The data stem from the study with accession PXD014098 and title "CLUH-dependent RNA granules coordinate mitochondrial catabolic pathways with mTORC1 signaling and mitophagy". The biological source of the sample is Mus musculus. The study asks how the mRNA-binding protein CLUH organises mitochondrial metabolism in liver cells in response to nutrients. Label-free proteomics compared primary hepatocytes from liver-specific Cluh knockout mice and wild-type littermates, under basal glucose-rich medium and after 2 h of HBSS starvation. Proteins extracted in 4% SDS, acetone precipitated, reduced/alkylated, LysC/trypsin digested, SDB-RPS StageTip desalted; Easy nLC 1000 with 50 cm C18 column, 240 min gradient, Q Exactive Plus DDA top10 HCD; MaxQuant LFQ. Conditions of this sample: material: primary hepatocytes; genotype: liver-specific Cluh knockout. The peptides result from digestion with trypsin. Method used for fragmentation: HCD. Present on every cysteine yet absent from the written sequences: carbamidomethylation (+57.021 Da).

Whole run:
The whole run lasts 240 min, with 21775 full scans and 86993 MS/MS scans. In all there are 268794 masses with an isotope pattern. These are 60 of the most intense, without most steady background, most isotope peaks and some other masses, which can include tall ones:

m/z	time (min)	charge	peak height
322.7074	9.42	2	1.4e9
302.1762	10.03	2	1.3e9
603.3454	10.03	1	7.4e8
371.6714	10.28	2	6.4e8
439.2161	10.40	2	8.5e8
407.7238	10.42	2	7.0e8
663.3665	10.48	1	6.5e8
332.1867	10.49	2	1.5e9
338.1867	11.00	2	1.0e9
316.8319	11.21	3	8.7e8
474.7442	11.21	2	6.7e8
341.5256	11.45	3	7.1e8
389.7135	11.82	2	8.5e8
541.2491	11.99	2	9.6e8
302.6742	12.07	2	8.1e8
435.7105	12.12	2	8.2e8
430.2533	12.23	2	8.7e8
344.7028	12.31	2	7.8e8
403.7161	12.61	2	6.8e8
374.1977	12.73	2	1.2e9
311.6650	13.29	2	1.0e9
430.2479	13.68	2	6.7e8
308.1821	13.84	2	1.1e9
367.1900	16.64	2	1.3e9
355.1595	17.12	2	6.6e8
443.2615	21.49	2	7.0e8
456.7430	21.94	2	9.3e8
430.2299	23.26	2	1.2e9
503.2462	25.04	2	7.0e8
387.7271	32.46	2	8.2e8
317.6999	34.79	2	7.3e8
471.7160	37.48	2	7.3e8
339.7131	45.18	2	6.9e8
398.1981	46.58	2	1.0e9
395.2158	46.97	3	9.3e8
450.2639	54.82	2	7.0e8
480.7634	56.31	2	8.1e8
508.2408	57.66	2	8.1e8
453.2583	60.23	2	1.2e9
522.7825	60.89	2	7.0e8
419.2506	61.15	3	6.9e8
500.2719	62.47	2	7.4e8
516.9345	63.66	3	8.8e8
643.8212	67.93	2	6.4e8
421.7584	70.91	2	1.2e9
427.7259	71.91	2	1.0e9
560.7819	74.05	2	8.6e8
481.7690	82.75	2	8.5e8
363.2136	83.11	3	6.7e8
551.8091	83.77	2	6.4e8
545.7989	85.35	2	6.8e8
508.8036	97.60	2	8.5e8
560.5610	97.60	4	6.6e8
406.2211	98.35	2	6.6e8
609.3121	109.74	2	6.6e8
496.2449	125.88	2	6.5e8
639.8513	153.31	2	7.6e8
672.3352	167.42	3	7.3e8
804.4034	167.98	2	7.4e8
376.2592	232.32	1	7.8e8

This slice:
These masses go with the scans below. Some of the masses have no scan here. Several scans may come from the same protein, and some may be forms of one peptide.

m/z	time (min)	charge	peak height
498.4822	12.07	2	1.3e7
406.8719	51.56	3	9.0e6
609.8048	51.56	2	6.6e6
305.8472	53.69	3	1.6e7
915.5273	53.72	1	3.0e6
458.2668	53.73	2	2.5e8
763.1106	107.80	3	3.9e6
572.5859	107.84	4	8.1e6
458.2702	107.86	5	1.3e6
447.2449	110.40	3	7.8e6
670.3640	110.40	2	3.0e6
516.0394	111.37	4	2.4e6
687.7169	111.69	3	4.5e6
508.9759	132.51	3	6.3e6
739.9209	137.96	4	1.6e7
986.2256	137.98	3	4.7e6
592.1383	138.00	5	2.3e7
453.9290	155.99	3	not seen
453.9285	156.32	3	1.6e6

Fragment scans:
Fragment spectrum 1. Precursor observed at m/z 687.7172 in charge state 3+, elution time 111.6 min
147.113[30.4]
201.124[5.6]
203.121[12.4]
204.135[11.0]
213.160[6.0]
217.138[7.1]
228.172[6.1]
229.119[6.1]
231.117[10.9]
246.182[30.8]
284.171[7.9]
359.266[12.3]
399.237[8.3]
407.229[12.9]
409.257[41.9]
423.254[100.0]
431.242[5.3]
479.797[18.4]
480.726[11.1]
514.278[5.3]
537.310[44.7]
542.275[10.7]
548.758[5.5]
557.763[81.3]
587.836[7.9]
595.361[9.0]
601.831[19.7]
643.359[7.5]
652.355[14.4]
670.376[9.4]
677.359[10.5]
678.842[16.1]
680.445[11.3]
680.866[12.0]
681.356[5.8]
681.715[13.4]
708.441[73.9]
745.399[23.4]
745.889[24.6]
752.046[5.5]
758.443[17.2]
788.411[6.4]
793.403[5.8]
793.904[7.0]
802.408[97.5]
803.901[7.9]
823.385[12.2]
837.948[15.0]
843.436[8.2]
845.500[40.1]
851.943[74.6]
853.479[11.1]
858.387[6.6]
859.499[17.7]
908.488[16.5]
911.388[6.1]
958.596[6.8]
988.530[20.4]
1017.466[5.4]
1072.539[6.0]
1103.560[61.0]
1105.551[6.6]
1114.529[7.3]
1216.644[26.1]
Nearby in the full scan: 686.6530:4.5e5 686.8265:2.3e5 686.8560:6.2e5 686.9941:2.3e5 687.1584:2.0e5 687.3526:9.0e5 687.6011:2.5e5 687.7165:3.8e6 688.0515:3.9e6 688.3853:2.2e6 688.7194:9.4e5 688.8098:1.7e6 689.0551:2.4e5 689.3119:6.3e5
Annotated peaks:
m/z 423.254: b7^2+
m/z 802.408: b14^2+
m/z 851.943: b15^2+
m/z 708.441: b6
m/z 1103.560: y10
m/z 537.310: b9^2+
m/z 845.500: b7
m/z 246.182: y2
m/z 147.113: y1
m/z 1216.644: y11
m/z 988.530: y9
m/z 601.831: b10^2+
m/z 479.797: b8^2+
m/z 758.443: y7
m/z 908.488: b16^2+
m/z 652.355: b11^2+
m/z 681.715: p-18^3+
m/z 359.266: y3
m/z 680.866: b12^2+
m/z 680.445: a6
m/z 677.359: y12^2+
m/z 595.361: b5
m/z 399.237: b3
m/z 843.436: b15-17^2+
m/z 793.904: b14-18^2+ M+1
m/z 229.119: int. ID
m/z 228.172: y2-18
m/z 213.160: int. VI
m/z 793.403: b14-18^2+
m/z 201.124: int. ID-28
Suggested sequence: LERPVIHIDQ[Deamidated]TGENVIVK
Confidence in the match: 99%
Protein: Amine oxidase [flavin-containing] B (Maob, Q8BW75)

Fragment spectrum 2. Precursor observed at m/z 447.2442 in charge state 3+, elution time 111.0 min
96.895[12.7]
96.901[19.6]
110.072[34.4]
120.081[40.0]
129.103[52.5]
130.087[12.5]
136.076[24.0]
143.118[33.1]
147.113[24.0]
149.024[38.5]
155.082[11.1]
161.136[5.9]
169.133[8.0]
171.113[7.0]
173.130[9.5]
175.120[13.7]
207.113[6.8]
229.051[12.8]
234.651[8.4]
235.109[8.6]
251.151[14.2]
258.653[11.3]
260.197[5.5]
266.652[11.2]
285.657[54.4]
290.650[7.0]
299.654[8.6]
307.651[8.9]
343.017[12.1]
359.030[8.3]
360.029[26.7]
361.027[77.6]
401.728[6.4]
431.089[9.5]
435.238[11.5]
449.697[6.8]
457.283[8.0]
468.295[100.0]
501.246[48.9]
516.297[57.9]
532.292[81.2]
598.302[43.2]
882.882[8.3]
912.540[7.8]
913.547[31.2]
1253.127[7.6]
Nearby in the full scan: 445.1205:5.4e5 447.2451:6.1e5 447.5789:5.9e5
Annotated peaks:
m/z 468.295: y4-64
m/z 532.292: y4
m/z 501.246: b4
m/z 598.302: b5
m/z 110.072: immonium H
m/z 136.076: immonium Y
m/z 251.151: b2
m/z 175.120: y1
m/z 435.238: y3
m/z 266.652: y4^2+
m/z 299.654: b5^2+
m/z 234.651: y4-64^2+
m/z 290.650: b5-18^2+
Suggested sequence: IHYSPPLPM[Oxidation]LR
Confidence in the match: 99%
Protein: Amine oxidase [flavin-containing] B (Maob, Q8BW75)

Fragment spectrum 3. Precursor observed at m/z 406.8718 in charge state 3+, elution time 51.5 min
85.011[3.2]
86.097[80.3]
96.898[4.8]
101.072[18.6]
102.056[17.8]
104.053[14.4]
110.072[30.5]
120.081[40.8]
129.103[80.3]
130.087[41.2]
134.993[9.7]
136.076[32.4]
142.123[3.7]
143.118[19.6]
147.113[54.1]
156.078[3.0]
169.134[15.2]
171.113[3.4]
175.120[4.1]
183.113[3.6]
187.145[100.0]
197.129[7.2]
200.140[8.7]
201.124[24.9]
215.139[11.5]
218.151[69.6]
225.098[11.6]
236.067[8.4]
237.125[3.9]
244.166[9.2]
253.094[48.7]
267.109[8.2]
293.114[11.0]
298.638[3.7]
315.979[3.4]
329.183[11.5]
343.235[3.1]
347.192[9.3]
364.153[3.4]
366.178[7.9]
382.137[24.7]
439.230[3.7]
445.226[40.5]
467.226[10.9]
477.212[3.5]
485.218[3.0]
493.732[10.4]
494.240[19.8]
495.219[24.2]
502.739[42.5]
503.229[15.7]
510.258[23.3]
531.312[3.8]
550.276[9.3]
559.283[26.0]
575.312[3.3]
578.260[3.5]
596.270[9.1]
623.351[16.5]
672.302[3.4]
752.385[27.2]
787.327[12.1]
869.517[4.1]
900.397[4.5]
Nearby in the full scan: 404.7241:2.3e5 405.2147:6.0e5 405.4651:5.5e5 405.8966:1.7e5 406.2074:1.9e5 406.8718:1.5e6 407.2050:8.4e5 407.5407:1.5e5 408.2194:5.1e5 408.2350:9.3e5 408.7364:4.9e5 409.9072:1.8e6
Annotated peaks:
m/z 187.145: a2
m/z 86.097: immonium L/I
m/z 129.103: y1-18
m/z 218.151: y2
m/z 147.113: y1
m/z 253.094: int. N[Deamidated]H
m/z 502.739: y8^2+
m/z 130.087: y1-17
m/z 445.226: y7^2+
m/z 136.076: immonium Y
m/z 110.072: immonium H
m/z 752.385: y6
m/z 559.283: y9^2+
m/z 201.124: y2-17
m/z 382.137: int. N[Deamidated]HE
m/z 495.219: int. LN[Deamidated]HE
m/z 510.258: y4
m/z 102.056: immonium E
m/z 225.098: int. N[Deamidated]H-28
m/z 329.183: y3-18
m/z 215.139: b2
m/z 293.114: int. YE
m/z 467.226: b4
m/z 493.732: y8-18^2+
m/z 347.192: y3
m/z 550.276: y9-18^2+
m/z 596.270: b5
m/z 200.140: y2-18
m/z 267.109: int. HE
m/z 366.178: int. LN[Deamidated]H
m/z 197.129: b2-18
m/z 298.638: b5^2+
m/z 439.230: a4
m/z 578.260: b5-18
m/z 364.153: int. YEA
Suggested sequence: TLN[Deamidated]HEIYEAK
Confidence in the match: 99%
Protein: Amine oxidase [flavin-containing] B (Maob, Q8BW75)

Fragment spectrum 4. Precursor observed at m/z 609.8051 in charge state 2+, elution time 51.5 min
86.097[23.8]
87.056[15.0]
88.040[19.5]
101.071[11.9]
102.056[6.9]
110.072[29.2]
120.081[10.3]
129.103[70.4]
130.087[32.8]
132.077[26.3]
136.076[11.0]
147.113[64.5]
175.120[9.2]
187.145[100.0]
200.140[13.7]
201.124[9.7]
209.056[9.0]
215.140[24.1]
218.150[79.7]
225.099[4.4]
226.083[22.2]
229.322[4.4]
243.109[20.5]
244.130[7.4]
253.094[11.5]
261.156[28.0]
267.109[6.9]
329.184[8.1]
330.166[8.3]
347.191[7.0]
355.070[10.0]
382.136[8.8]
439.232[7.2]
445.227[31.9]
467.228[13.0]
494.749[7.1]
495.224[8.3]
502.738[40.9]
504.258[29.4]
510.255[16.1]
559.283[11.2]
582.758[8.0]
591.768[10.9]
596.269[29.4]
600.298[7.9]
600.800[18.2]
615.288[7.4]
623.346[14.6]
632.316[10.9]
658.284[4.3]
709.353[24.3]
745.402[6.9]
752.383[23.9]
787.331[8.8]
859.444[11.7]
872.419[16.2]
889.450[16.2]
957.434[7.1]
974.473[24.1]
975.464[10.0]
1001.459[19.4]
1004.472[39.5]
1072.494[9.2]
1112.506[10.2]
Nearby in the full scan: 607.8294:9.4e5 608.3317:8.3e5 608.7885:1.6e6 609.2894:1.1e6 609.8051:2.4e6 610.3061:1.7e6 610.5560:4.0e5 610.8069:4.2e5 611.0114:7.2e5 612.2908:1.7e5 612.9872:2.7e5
The same neutral mass as scan 3, in a different charge state and at about the same time. The peaks in common include that scan's y1, y2, y3, y4, y6, y7^2+, y8^2+ and y9^2+.
Annotated peaks:
m/z 187.145: a2
m/z 218.150: y2
m/z 129.103: y1-18
m/z 147.113: y1
m/z 502.738: y8^2+
m/z 1004.472: y8
m/z 130.087: y1-17
m/z 445.227: y7^2+
m/z 596.269: b5
m/z 110.072: immonium H
m/z 709.353: b6
m/z 215.140: b2
m/z 752.383: y6
m/z 86.097: immonium L/I
m/z 1001.459: b8
m/z 600.800: p-18^2+
m/z 889.450: y7
m/z 872.419: b7
m/z 510.255: y4
m/z 623.346: y5
m/z 200.140: y2-18
m/z 467.228: b4
m/z 253.094: int. N[Deamidated]H
m/z 559.283: y9^2+
m/z 136.076: immonium Y
m/z 201.124: y2-17
m/z 1072.494: b9
m/z 382.136: int. N[Deamidated]HE
m/z 330.166: b3
m/z 495.224: int. LN[Deamidated]HE
m/z 329.184: y3-18
m/z 439.232: a4
m/z 347.191: y3
m/z 267.109: int. HE
m/z 102.056: immonium E
m/z 225.099: int. N[Deamidated]H-28
Suggested sequence: TLN[Deamidated]HEIYEAK
Confidence in the match: 99%
Protein: Amine oxidase [flavin-containing] B (Maob, Q8BW75)

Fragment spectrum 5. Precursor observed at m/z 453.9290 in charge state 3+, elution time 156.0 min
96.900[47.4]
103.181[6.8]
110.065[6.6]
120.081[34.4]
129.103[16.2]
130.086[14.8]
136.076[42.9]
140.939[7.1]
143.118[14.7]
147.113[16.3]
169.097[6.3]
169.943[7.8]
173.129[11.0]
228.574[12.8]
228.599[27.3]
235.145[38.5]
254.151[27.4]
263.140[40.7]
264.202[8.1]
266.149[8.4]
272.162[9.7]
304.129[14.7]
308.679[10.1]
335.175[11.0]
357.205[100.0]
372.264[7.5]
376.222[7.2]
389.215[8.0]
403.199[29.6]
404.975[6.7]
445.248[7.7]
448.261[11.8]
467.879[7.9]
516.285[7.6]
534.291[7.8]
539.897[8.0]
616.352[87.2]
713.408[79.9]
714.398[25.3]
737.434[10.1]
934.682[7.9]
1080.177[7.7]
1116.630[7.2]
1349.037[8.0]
Annotated peaks:
m/z 357.205: y7^2+
m/z 616.352: y6
m/z 713.408: y7
m/z 136.076: immonium Y
m/z 263.140: b2
m/z 235.145: a2
m/z 254.151: int. ISA-18
m/z 147.113: y1
m/z 129.103: y1-18
m/z 130.086: y1-17
m/z 448.261: y4
m/z 335.175: y3
m/z 308.679: y6^2+
m/z 272.162: int. ISA
m/z 266.149: int. PPA
m/z 534.291: b5
m/z 445.248: b4-18
m/z 516.285: b5-18
m/z 376.222: b3
m/z 169.097: int. PA
Suggested sequence: YVISAIPPALGMK
Confidence in the match: 99%
Protein: Amine oxidase [flavin-containing] B (Maob, Q8BW75)

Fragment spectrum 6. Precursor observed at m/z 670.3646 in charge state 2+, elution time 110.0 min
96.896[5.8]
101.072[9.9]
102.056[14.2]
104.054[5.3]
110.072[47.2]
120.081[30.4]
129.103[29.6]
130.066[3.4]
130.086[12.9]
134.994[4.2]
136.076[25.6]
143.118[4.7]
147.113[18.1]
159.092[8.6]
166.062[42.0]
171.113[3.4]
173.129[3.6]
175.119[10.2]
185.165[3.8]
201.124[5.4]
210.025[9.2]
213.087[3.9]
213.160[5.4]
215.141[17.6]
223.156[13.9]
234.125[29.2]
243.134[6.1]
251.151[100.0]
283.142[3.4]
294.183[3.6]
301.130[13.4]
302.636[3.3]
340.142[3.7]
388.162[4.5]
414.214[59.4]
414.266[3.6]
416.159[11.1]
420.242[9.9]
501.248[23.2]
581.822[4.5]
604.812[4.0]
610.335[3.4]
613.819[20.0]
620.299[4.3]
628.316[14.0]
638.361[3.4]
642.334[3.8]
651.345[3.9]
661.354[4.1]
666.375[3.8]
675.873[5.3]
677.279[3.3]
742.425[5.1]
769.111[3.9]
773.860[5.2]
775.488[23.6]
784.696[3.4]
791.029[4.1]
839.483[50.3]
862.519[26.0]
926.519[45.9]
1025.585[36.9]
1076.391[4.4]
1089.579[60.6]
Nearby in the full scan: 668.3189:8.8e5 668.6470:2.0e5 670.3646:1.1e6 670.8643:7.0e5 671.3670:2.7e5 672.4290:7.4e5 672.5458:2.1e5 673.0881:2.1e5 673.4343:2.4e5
The same neutral mass as scan 2, in a different charge state. Recurring here: that scan's b2, b4 and y1.
Annotated peaks:
m/z 251.151: b2
m/z 1089.579: y9
m/z 414.214: b3
m/z 839.483: y7
m/z 110.072: immonium H
m/z 926.519: y8
m/z 1025.585: y9-64
m/z 862.519: y8-64
m/z 136.076: immonium Y
m/z 775.488: y7-64
m/z 501.248: b4
m/z 613.819: y10^2+
m/z 223.156: a2
m/z 301.130: int. HY
m/z 175.119: y1
m/z 420.242: y7^2+
m/z 104.054: immonium M
m/z 742.425: y6
m/z 581.822: y10-64^2+
m/z 388.162: int. HYS
m/z 661.354: p-18^2+
m/z 604.812: y10-18^2+
m/z 638.361: p-64^2+
Suggested sequence: IHYSPPLPM[Oxidation]LR
Confidence in the match: 99%
Protein: Amine oxidase [flavin-containing] B (Maob, Q8BW75)

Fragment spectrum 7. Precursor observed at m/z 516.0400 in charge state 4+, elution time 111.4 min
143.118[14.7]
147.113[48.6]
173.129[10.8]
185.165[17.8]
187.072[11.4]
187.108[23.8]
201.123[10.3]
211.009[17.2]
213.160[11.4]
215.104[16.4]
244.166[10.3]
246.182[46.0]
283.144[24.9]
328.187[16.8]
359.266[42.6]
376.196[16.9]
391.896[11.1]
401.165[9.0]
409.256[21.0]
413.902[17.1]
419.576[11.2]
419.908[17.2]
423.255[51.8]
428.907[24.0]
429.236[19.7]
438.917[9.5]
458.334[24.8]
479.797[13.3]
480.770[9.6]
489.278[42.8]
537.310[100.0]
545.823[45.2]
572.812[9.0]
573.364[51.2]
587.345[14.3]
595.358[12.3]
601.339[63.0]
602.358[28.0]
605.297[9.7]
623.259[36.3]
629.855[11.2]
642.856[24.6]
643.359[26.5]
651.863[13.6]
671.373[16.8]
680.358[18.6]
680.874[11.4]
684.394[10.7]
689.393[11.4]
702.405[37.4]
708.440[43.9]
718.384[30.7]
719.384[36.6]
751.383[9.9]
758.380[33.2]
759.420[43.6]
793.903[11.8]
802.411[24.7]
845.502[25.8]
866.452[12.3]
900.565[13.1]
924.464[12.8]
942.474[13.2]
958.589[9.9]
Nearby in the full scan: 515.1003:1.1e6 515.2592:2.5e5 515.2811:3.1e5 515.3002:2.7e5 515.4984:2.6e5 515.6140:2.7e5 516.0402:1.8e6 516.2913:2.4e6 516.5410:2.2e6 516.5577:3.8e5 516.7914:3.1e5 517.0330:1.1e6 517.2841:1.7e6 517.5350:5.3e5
The same neutral mass as scan 1, at another charge and at about the same time. A modification may sit on another residue here, which would move the fragments between the two sites. The peaks in common include scan 1's b7, b7^2+, b8^2+, b9^2+, b14^2+, y1, y2 and y3.
Annotated peaks:
m/z 537.310: b9^2+
m/z 601.339: b10^2+
m/z 423.255: b7^2+
m/z 573.364: y5
m/z 147.113: y1
m/z 246.182: y2
m/z 708.440: b6
m/z 759.420: y7
m/z 359.266: y3
m/z 702.405: y6
m/z 643.359: b11-18^2+ M+1
m/z 845.502: b7
m/z 458.334: y4
m/z 802.411: b14^2+
m/z 642.856: b11-18^2+
m/z 187.108: int. N[Deamidated]V-28
m/z 185.165: int. VI-28
m/z 671.373: b12-18^2+
m/z 328.187: int. N[Deamidated]VI
m/z 215.104: int. N[Deamidated]V
m/z 651.863: b11^2+
m/z 479.797: b8^2+
m/z 595.358: b5
m/z 793.903: b14-17^2+
m/z 213.160: int. VI
m/z 187.072: int. GE
m/z 684.394: y6-18
m/z 958.589: b8
m/z 401.165: int. GEN[Deamidated]V
Suggested sequence: LERPVIHIDQTGEN[Deamidated]VIVK
Confidence in the match: 99%
Protein: Amine oxidase [flavin-containing] B (Maob, Q8BW75)

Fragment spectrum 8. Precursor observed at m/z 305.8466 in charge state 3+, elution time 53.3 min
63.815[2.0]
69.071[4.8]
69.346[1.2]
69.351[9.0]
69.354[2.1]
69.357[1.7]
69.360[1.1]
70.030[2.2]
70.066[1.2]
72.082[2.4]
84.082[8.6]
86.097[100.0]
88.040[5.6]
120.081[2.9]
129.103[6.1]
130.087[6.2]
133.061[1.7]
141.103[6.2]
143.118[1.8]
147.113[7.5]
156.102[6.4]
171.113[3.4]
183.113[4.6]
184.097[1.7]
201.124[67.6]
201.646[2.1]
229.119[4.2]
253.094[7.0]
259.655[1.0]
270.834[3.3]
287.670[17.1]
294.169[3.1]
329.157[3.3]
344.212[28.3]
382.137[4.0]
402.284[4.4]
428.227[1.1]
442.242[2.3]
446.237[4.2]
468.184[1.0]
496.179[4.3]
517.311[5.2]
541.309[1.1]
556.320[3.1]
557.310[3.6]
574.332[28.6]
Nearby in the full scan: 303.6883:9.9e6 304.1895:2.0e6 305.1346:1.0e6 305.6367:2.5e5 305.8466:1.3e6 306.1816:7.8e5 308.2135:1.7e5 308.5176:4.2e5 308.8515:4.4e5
Annotated peaks:
m/z 86.097: immonium L/I
m/z 201.124: a2
m/z 574.332: y5
m/z 344.212: y6^2+
m/z 287.670: y5^2+
m/z 84.082: immonium K-17
m/z 147.113: y1
m/z 130.087: y1-17
m/z 129.103: y1-18
m/z 88.040: a1
m/z 517.311: y4
m/z 402.284: y3
m/z 229.119: b2
m/z 557.310: y5-17
m/z 171.113: int. LG
m/z 329.157: int. GDR
m/z 556.320: y5-18
m/z 72.082: immonium V
m/z 442.242: int. LGDR
m/z 201.646: y3^2+
m/z 143.118: int. LG-28
m/z 428.227: int. GDRV
Suggested sequence: DILGDRVK
Confidence in the match: 99%
Protein: Amine oxidase [flavin-containing] B (Maob, Q8BW75)

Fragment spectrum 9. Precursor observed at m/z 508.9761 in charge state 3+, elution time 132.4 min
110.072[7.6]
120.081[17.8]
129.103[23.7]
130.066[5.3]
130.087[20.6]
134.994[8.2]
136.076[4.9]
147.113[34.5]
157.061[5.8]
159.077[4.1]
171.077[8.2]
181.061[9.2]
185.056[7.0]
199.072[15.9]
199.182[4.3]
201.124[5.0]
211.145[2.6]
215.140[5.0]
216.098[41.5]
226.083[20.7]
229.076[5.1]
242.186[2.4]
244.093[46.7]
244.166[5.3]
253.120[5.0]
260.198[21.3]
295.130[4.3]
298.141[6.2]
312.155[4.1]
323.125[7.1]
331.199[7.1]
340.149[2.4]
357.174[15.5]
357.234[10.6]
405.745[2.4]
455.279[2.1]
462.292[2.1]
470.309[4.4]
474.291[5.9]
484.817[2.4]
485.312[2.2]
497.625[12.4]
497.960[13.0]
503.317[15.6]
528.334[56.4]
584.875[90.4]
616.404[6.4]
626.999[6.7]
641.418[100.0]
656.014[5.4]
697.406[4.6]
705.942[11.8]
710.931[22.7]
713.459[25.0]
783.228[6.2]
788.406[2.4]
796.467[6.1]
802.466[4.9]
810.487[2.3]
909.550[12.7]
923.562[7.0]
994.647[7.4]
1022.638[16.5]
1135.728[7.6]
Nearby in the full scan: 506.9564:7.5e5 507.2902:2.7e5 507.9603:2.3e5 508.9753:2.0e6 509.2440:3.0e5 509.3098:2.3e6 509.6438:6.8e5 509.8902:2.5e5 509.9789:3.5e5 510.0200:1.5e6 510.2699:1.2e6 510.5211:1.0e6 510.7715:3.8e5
Annotated peaks:
m/z 641.418: y12^2+
m/z 584.875: y11^2+
m/z 528.334: y10^2+
m/z 244.093: b2
m/z 216.098: a2
m/z 147.113: y1
m/z 713.459: y7
m/z 129.103: y1-18
m/z 260.198: y2
m/z 226.083: b2-18
m/z 130.087: y1-17
m/z 503.317: y5
m/z 357.174: b3
m/z 705.942: y13^2+
m/z 357.234: y7^2+
m/z 616.404: y6
m/z 215.140: y4-17^2+
m/z 201.124: int. IS
m/z 470.309: int. LISR
m/z 211.145: int. PL
m/z 484.817: y9^2+
m/z 340.149: b3-17
m/z 242.186: y2-18
m/z 485.312: y5-18
Suggested sequence: NQ[Deamidated]LISRVPLGSVIK
Confidence in the match: 70%
Alternatives: N[Deamidated]QLISRVPLGSVIK, 25%
Protein: Amine oxidase [flavin-containing] B (Maob, Q8BW75)

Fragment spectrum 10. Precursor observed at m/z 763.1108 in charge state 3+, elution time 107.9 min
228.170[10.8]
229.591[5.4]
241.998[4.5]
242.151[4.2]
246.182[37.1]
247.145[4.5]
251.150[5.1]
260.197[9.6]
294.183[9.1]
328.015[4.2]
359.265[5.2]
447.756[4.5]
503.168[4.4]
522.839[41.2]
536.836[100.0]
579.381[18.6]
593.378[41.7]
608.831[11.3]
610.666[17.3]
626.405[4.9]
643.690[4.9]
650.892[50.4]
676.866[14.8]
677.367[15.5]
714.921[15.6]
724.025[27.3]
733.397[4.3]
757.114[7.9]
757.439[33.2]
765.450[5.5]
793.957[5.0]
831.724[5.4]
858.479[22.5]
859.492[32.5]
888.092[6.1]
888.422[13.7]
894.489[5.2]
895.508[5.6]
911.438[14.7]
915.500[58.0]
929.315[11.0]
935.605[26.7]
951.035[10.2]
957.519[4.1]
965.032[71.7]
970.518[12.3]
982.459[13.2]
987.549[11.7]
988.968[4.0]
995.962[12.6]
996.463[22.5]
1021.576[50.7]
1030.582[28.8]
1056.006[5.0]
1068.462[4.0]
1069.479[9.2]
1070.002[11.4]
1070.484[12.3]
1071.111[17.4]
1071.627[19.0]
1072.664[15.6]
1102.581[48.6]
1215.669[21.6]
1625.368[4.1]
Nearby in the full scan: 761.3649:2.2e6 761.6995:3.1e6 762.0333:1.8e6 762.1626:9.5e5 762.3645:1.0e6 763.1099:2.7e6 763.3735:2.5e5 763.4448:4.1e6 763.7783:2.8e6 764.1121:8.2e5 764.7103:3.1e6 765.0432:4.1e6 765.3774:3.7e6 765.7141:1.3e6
Compared with scan 7, the neutral mass is about 226.18 Da heavier. Recurring here: scan 7's y2 and y3. Moved by the same mass, divided by the ion's charge: scan 7's b14^2+ to 915.500 (b16^2+ here).
Annotated peaks:
m/z 536.836: b9^2+
m/z 965.032: b17^2+
m/z 915.500: b16^2+
m/z 1021.576: b18^2+
m/z 650.892: b11^2+
m/z 1102.581: y10
m/z 593.378: b10^2+
m/z 246.182: y2
m/z 757.439: p-17^3+
m/z 859.492: y8
m/z 1030.582: y18^2+
m/z 935.605: b8
m/z 858.479: b15^2+
m/z 1215.669: y11
m/z 1071.111: b19^2+
m/z 714.921: b12^2+
m/z 1072.664: b9
m/z 677.367: y12^2+ M+1
m/z 676.866: y12^2+
m/z 970.518: y9-17
m/z 987.549: y9
m/z 228.170: b2
m/z 757.114: p-18^3+
m/z 765.450: b13^2+
m/z 359.265: y3
m/z 251.150: int. IH
m/z 793.957: b14^2+
m/z 626.405: b5
Suggested sequence: VKLERPVIHIDQTGENVIVK
Confidence in the match: 99%
Protein: Amine oxidase [flavin-containing] B (Maob, Q8BW75)

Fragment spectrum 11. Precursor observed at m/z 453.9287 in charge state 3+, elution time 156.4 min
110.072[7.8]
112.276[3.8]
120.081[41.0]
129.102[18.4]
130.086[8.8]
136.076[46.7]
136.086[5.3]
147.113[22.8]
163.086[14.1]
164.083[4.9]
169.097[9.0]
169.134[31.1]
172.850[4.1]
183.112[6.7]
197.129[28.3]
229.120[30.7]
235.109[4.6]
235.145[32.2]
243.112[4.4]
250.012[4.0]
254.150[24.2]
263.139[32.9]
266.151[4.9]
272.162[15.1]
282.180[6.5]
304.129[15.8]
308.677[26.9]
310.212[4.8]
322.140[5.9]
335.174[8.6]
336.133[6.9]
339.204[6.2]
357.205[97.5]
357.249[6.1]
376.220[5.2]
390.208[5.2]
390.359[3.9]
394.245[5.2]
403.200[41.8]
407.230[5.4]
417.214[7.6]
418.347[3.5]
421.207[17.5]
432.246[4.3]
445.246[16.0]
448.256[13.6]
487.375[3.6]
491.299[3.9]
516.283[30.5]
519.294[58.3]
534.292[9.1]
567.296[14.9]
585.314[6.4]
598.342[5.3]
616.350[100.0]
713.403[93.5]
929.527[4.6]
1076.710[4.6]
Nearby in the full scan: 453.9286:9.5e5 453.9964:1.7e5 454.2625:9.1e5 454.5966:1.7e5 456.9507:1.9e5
The same precursor as scan 5 and at about the same time. Shared peaks include scan 5's b5, y1, y3, y4, y6, y6^2+, y7 and y7^2+.
Annotated peaks:
m/z 616.350: y6
m/z 357.205: y7^2+
m/z 713.403: y7
m/z 519.294: y5
m/z 136.076: immonium Y
m/z 263.139: b2
m/z 235.145: a2
m/z 516.283: b5-18
m/z 308.677: y6^2+
m/z 254.150: int. ISA-18
m/z 147.113: y1
m/z 129.102: y1-18
m/z 445.246: b4-18
m/z 272.162: int. ISA
m/z 567.296: int. PPALGM
m/z 448.256: y4
m/z 534.292: b5
m/z 169.097: int. PA
m/z 130.086: y1-17
m/z 335.174: y3
m/z 282.180: int. AIP
m/z 339.204: int. PALG
m/z 376.220: b3
m/z 266.151: int. PPA
Suggested sequence: YVISAIPPALGMK
Confidence in the match: 99%
Protein: Amine oxidase [flavin-containing] B (Maob, Q8BW75)

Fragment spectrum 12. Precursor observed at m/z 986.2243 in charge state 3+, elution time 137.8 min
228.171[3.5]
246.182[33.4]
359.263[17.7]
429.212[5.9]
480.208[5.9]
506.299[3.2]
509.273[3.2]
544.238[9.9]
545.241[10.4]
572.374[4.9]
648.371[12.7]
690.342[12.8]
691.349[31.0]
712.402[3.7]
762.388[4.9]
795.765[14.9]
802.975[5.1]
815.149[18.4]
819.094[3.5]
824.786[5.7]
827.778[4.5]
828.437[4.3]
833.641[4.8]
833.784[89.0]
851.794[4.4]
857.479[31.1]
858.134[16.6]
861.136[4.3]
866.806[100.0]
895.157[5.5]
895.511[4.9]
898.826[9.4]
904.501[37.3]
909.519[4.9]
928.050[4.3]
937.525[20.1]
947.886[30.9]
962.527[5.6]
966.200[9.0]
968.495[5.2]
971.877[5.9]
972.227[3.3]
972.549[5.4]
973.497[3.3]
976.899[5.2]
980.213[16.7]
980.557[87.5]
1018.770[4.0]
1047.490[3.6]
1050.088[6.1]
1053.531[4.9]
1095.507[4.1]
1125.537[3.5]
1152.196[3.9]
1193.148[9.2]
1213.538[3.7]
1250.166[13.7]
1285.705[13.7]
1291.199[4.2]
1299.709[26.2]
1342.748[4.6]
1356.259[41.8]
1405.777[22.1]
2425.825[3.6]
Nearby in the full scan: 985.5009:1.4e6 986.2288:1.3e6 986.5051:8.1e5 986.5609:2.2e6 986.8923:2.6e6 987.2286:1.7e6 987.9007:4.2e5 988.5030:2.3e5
Relative to scan 10, this peptide measures about 669.34 Da heavier. Recurring here: scan 10's y2 and y3. Moved by the same mass, divided by the ion's charge: that scan's b10^2+ to 928.050 (b16^2+ here), b15^2+ to 1193.148 (b21^2+ here), b16^2+ to 1250.166 (b22^2+ here), b17^2+ to 1299.709 (b23^2+ here), b18^2+ to 1356.259 (b24^2+ here).
Annotated peaks:
m/z 980.557: p-17^3+
m/z 1356.259: b24^2+
m/z 246.182: y2
m/z 947.886: y25^3+
m/z 1299.709: b23^2+
m/z 1405.777: b25^2+
m/z 359.263: y3
m/z 980.213: p-18^3+
m/z 1250.166: b22^2+
m/z 648.371: b11^2+
m/z 1193.148: b21^2+
m/z 802.975: b14^2+
m/z 572.374: y5
m/z 909.519: y16^2+
m/z 928.050: b16^2+
m/z 1291.199: b23-17^2+
m/z 228.171: y2-18
Suggested sequence: DILGDRVKLERPVIHIDQTGENVIVK
Confidence in the match: 90%
Protein: Amine oxidase [flavin-containing] B (Maob, Q8BW75)

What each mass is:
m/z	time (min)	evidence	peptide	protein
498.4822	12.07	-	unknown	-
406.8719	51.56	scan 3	TLN[Deamidated]HEIYEAK	Maob
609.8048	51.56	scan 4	TLN[Deamidated]HEIYEAK	Maob
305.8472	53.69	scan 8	DILGDRVK	Maob
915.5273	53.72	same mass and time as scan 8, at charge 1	DILGDRVK	Maob
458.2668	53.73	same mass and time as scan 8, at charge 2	DILGDRVK	Maob
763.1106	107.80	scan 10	VKLERPVIHIDQTGENVIVK	Maob
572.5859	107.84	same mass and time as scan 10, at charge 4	VKLERPVIHIDQTGENVIVK	Maob
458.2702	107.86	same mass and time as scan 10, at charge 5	VKLERPVIHIDQTGENVIVK	Maob
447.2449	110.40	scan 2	IHYSPPLPM[Oxidation]LR	Maob
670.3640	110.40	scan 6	IHYSPPLPM[Oxidation]LR	Maob
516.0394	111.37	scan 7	LERPVIHIDQTGEN[Deamidated]VIVK	Maob
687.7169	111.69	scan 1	LERPVIHIDQ[Deamidated]TGENVIVK	Maob
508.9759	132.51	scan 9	NQ[Deamidated]LISRVPLGSVIK (site uncertain)	Maob
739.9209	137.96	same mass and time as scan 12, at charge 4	DILGDRVKLERPVIHIDQTGENVIVK	Maob
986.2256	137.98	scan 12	DILGDRVKLERPVIHIDQTGENVIVK	Maob
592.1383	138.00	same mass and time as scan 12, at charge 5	DILGDRVKLERPVIHIDQTGENVIVK	Maob
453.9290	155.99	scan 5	YVISAIPPALGMK	Maob
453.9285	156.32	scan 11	YVISAIPPALGMK	Maob

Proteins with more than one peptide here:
- Scans 1, 2, 3, 4, 5, 6, 7, 8, 9, 10, 11 and 12: 8 peptides of Amine oxidase [flavin-containing] B (Maob, Q8BW75). These scans cover residues 223-296 of its 520 residues.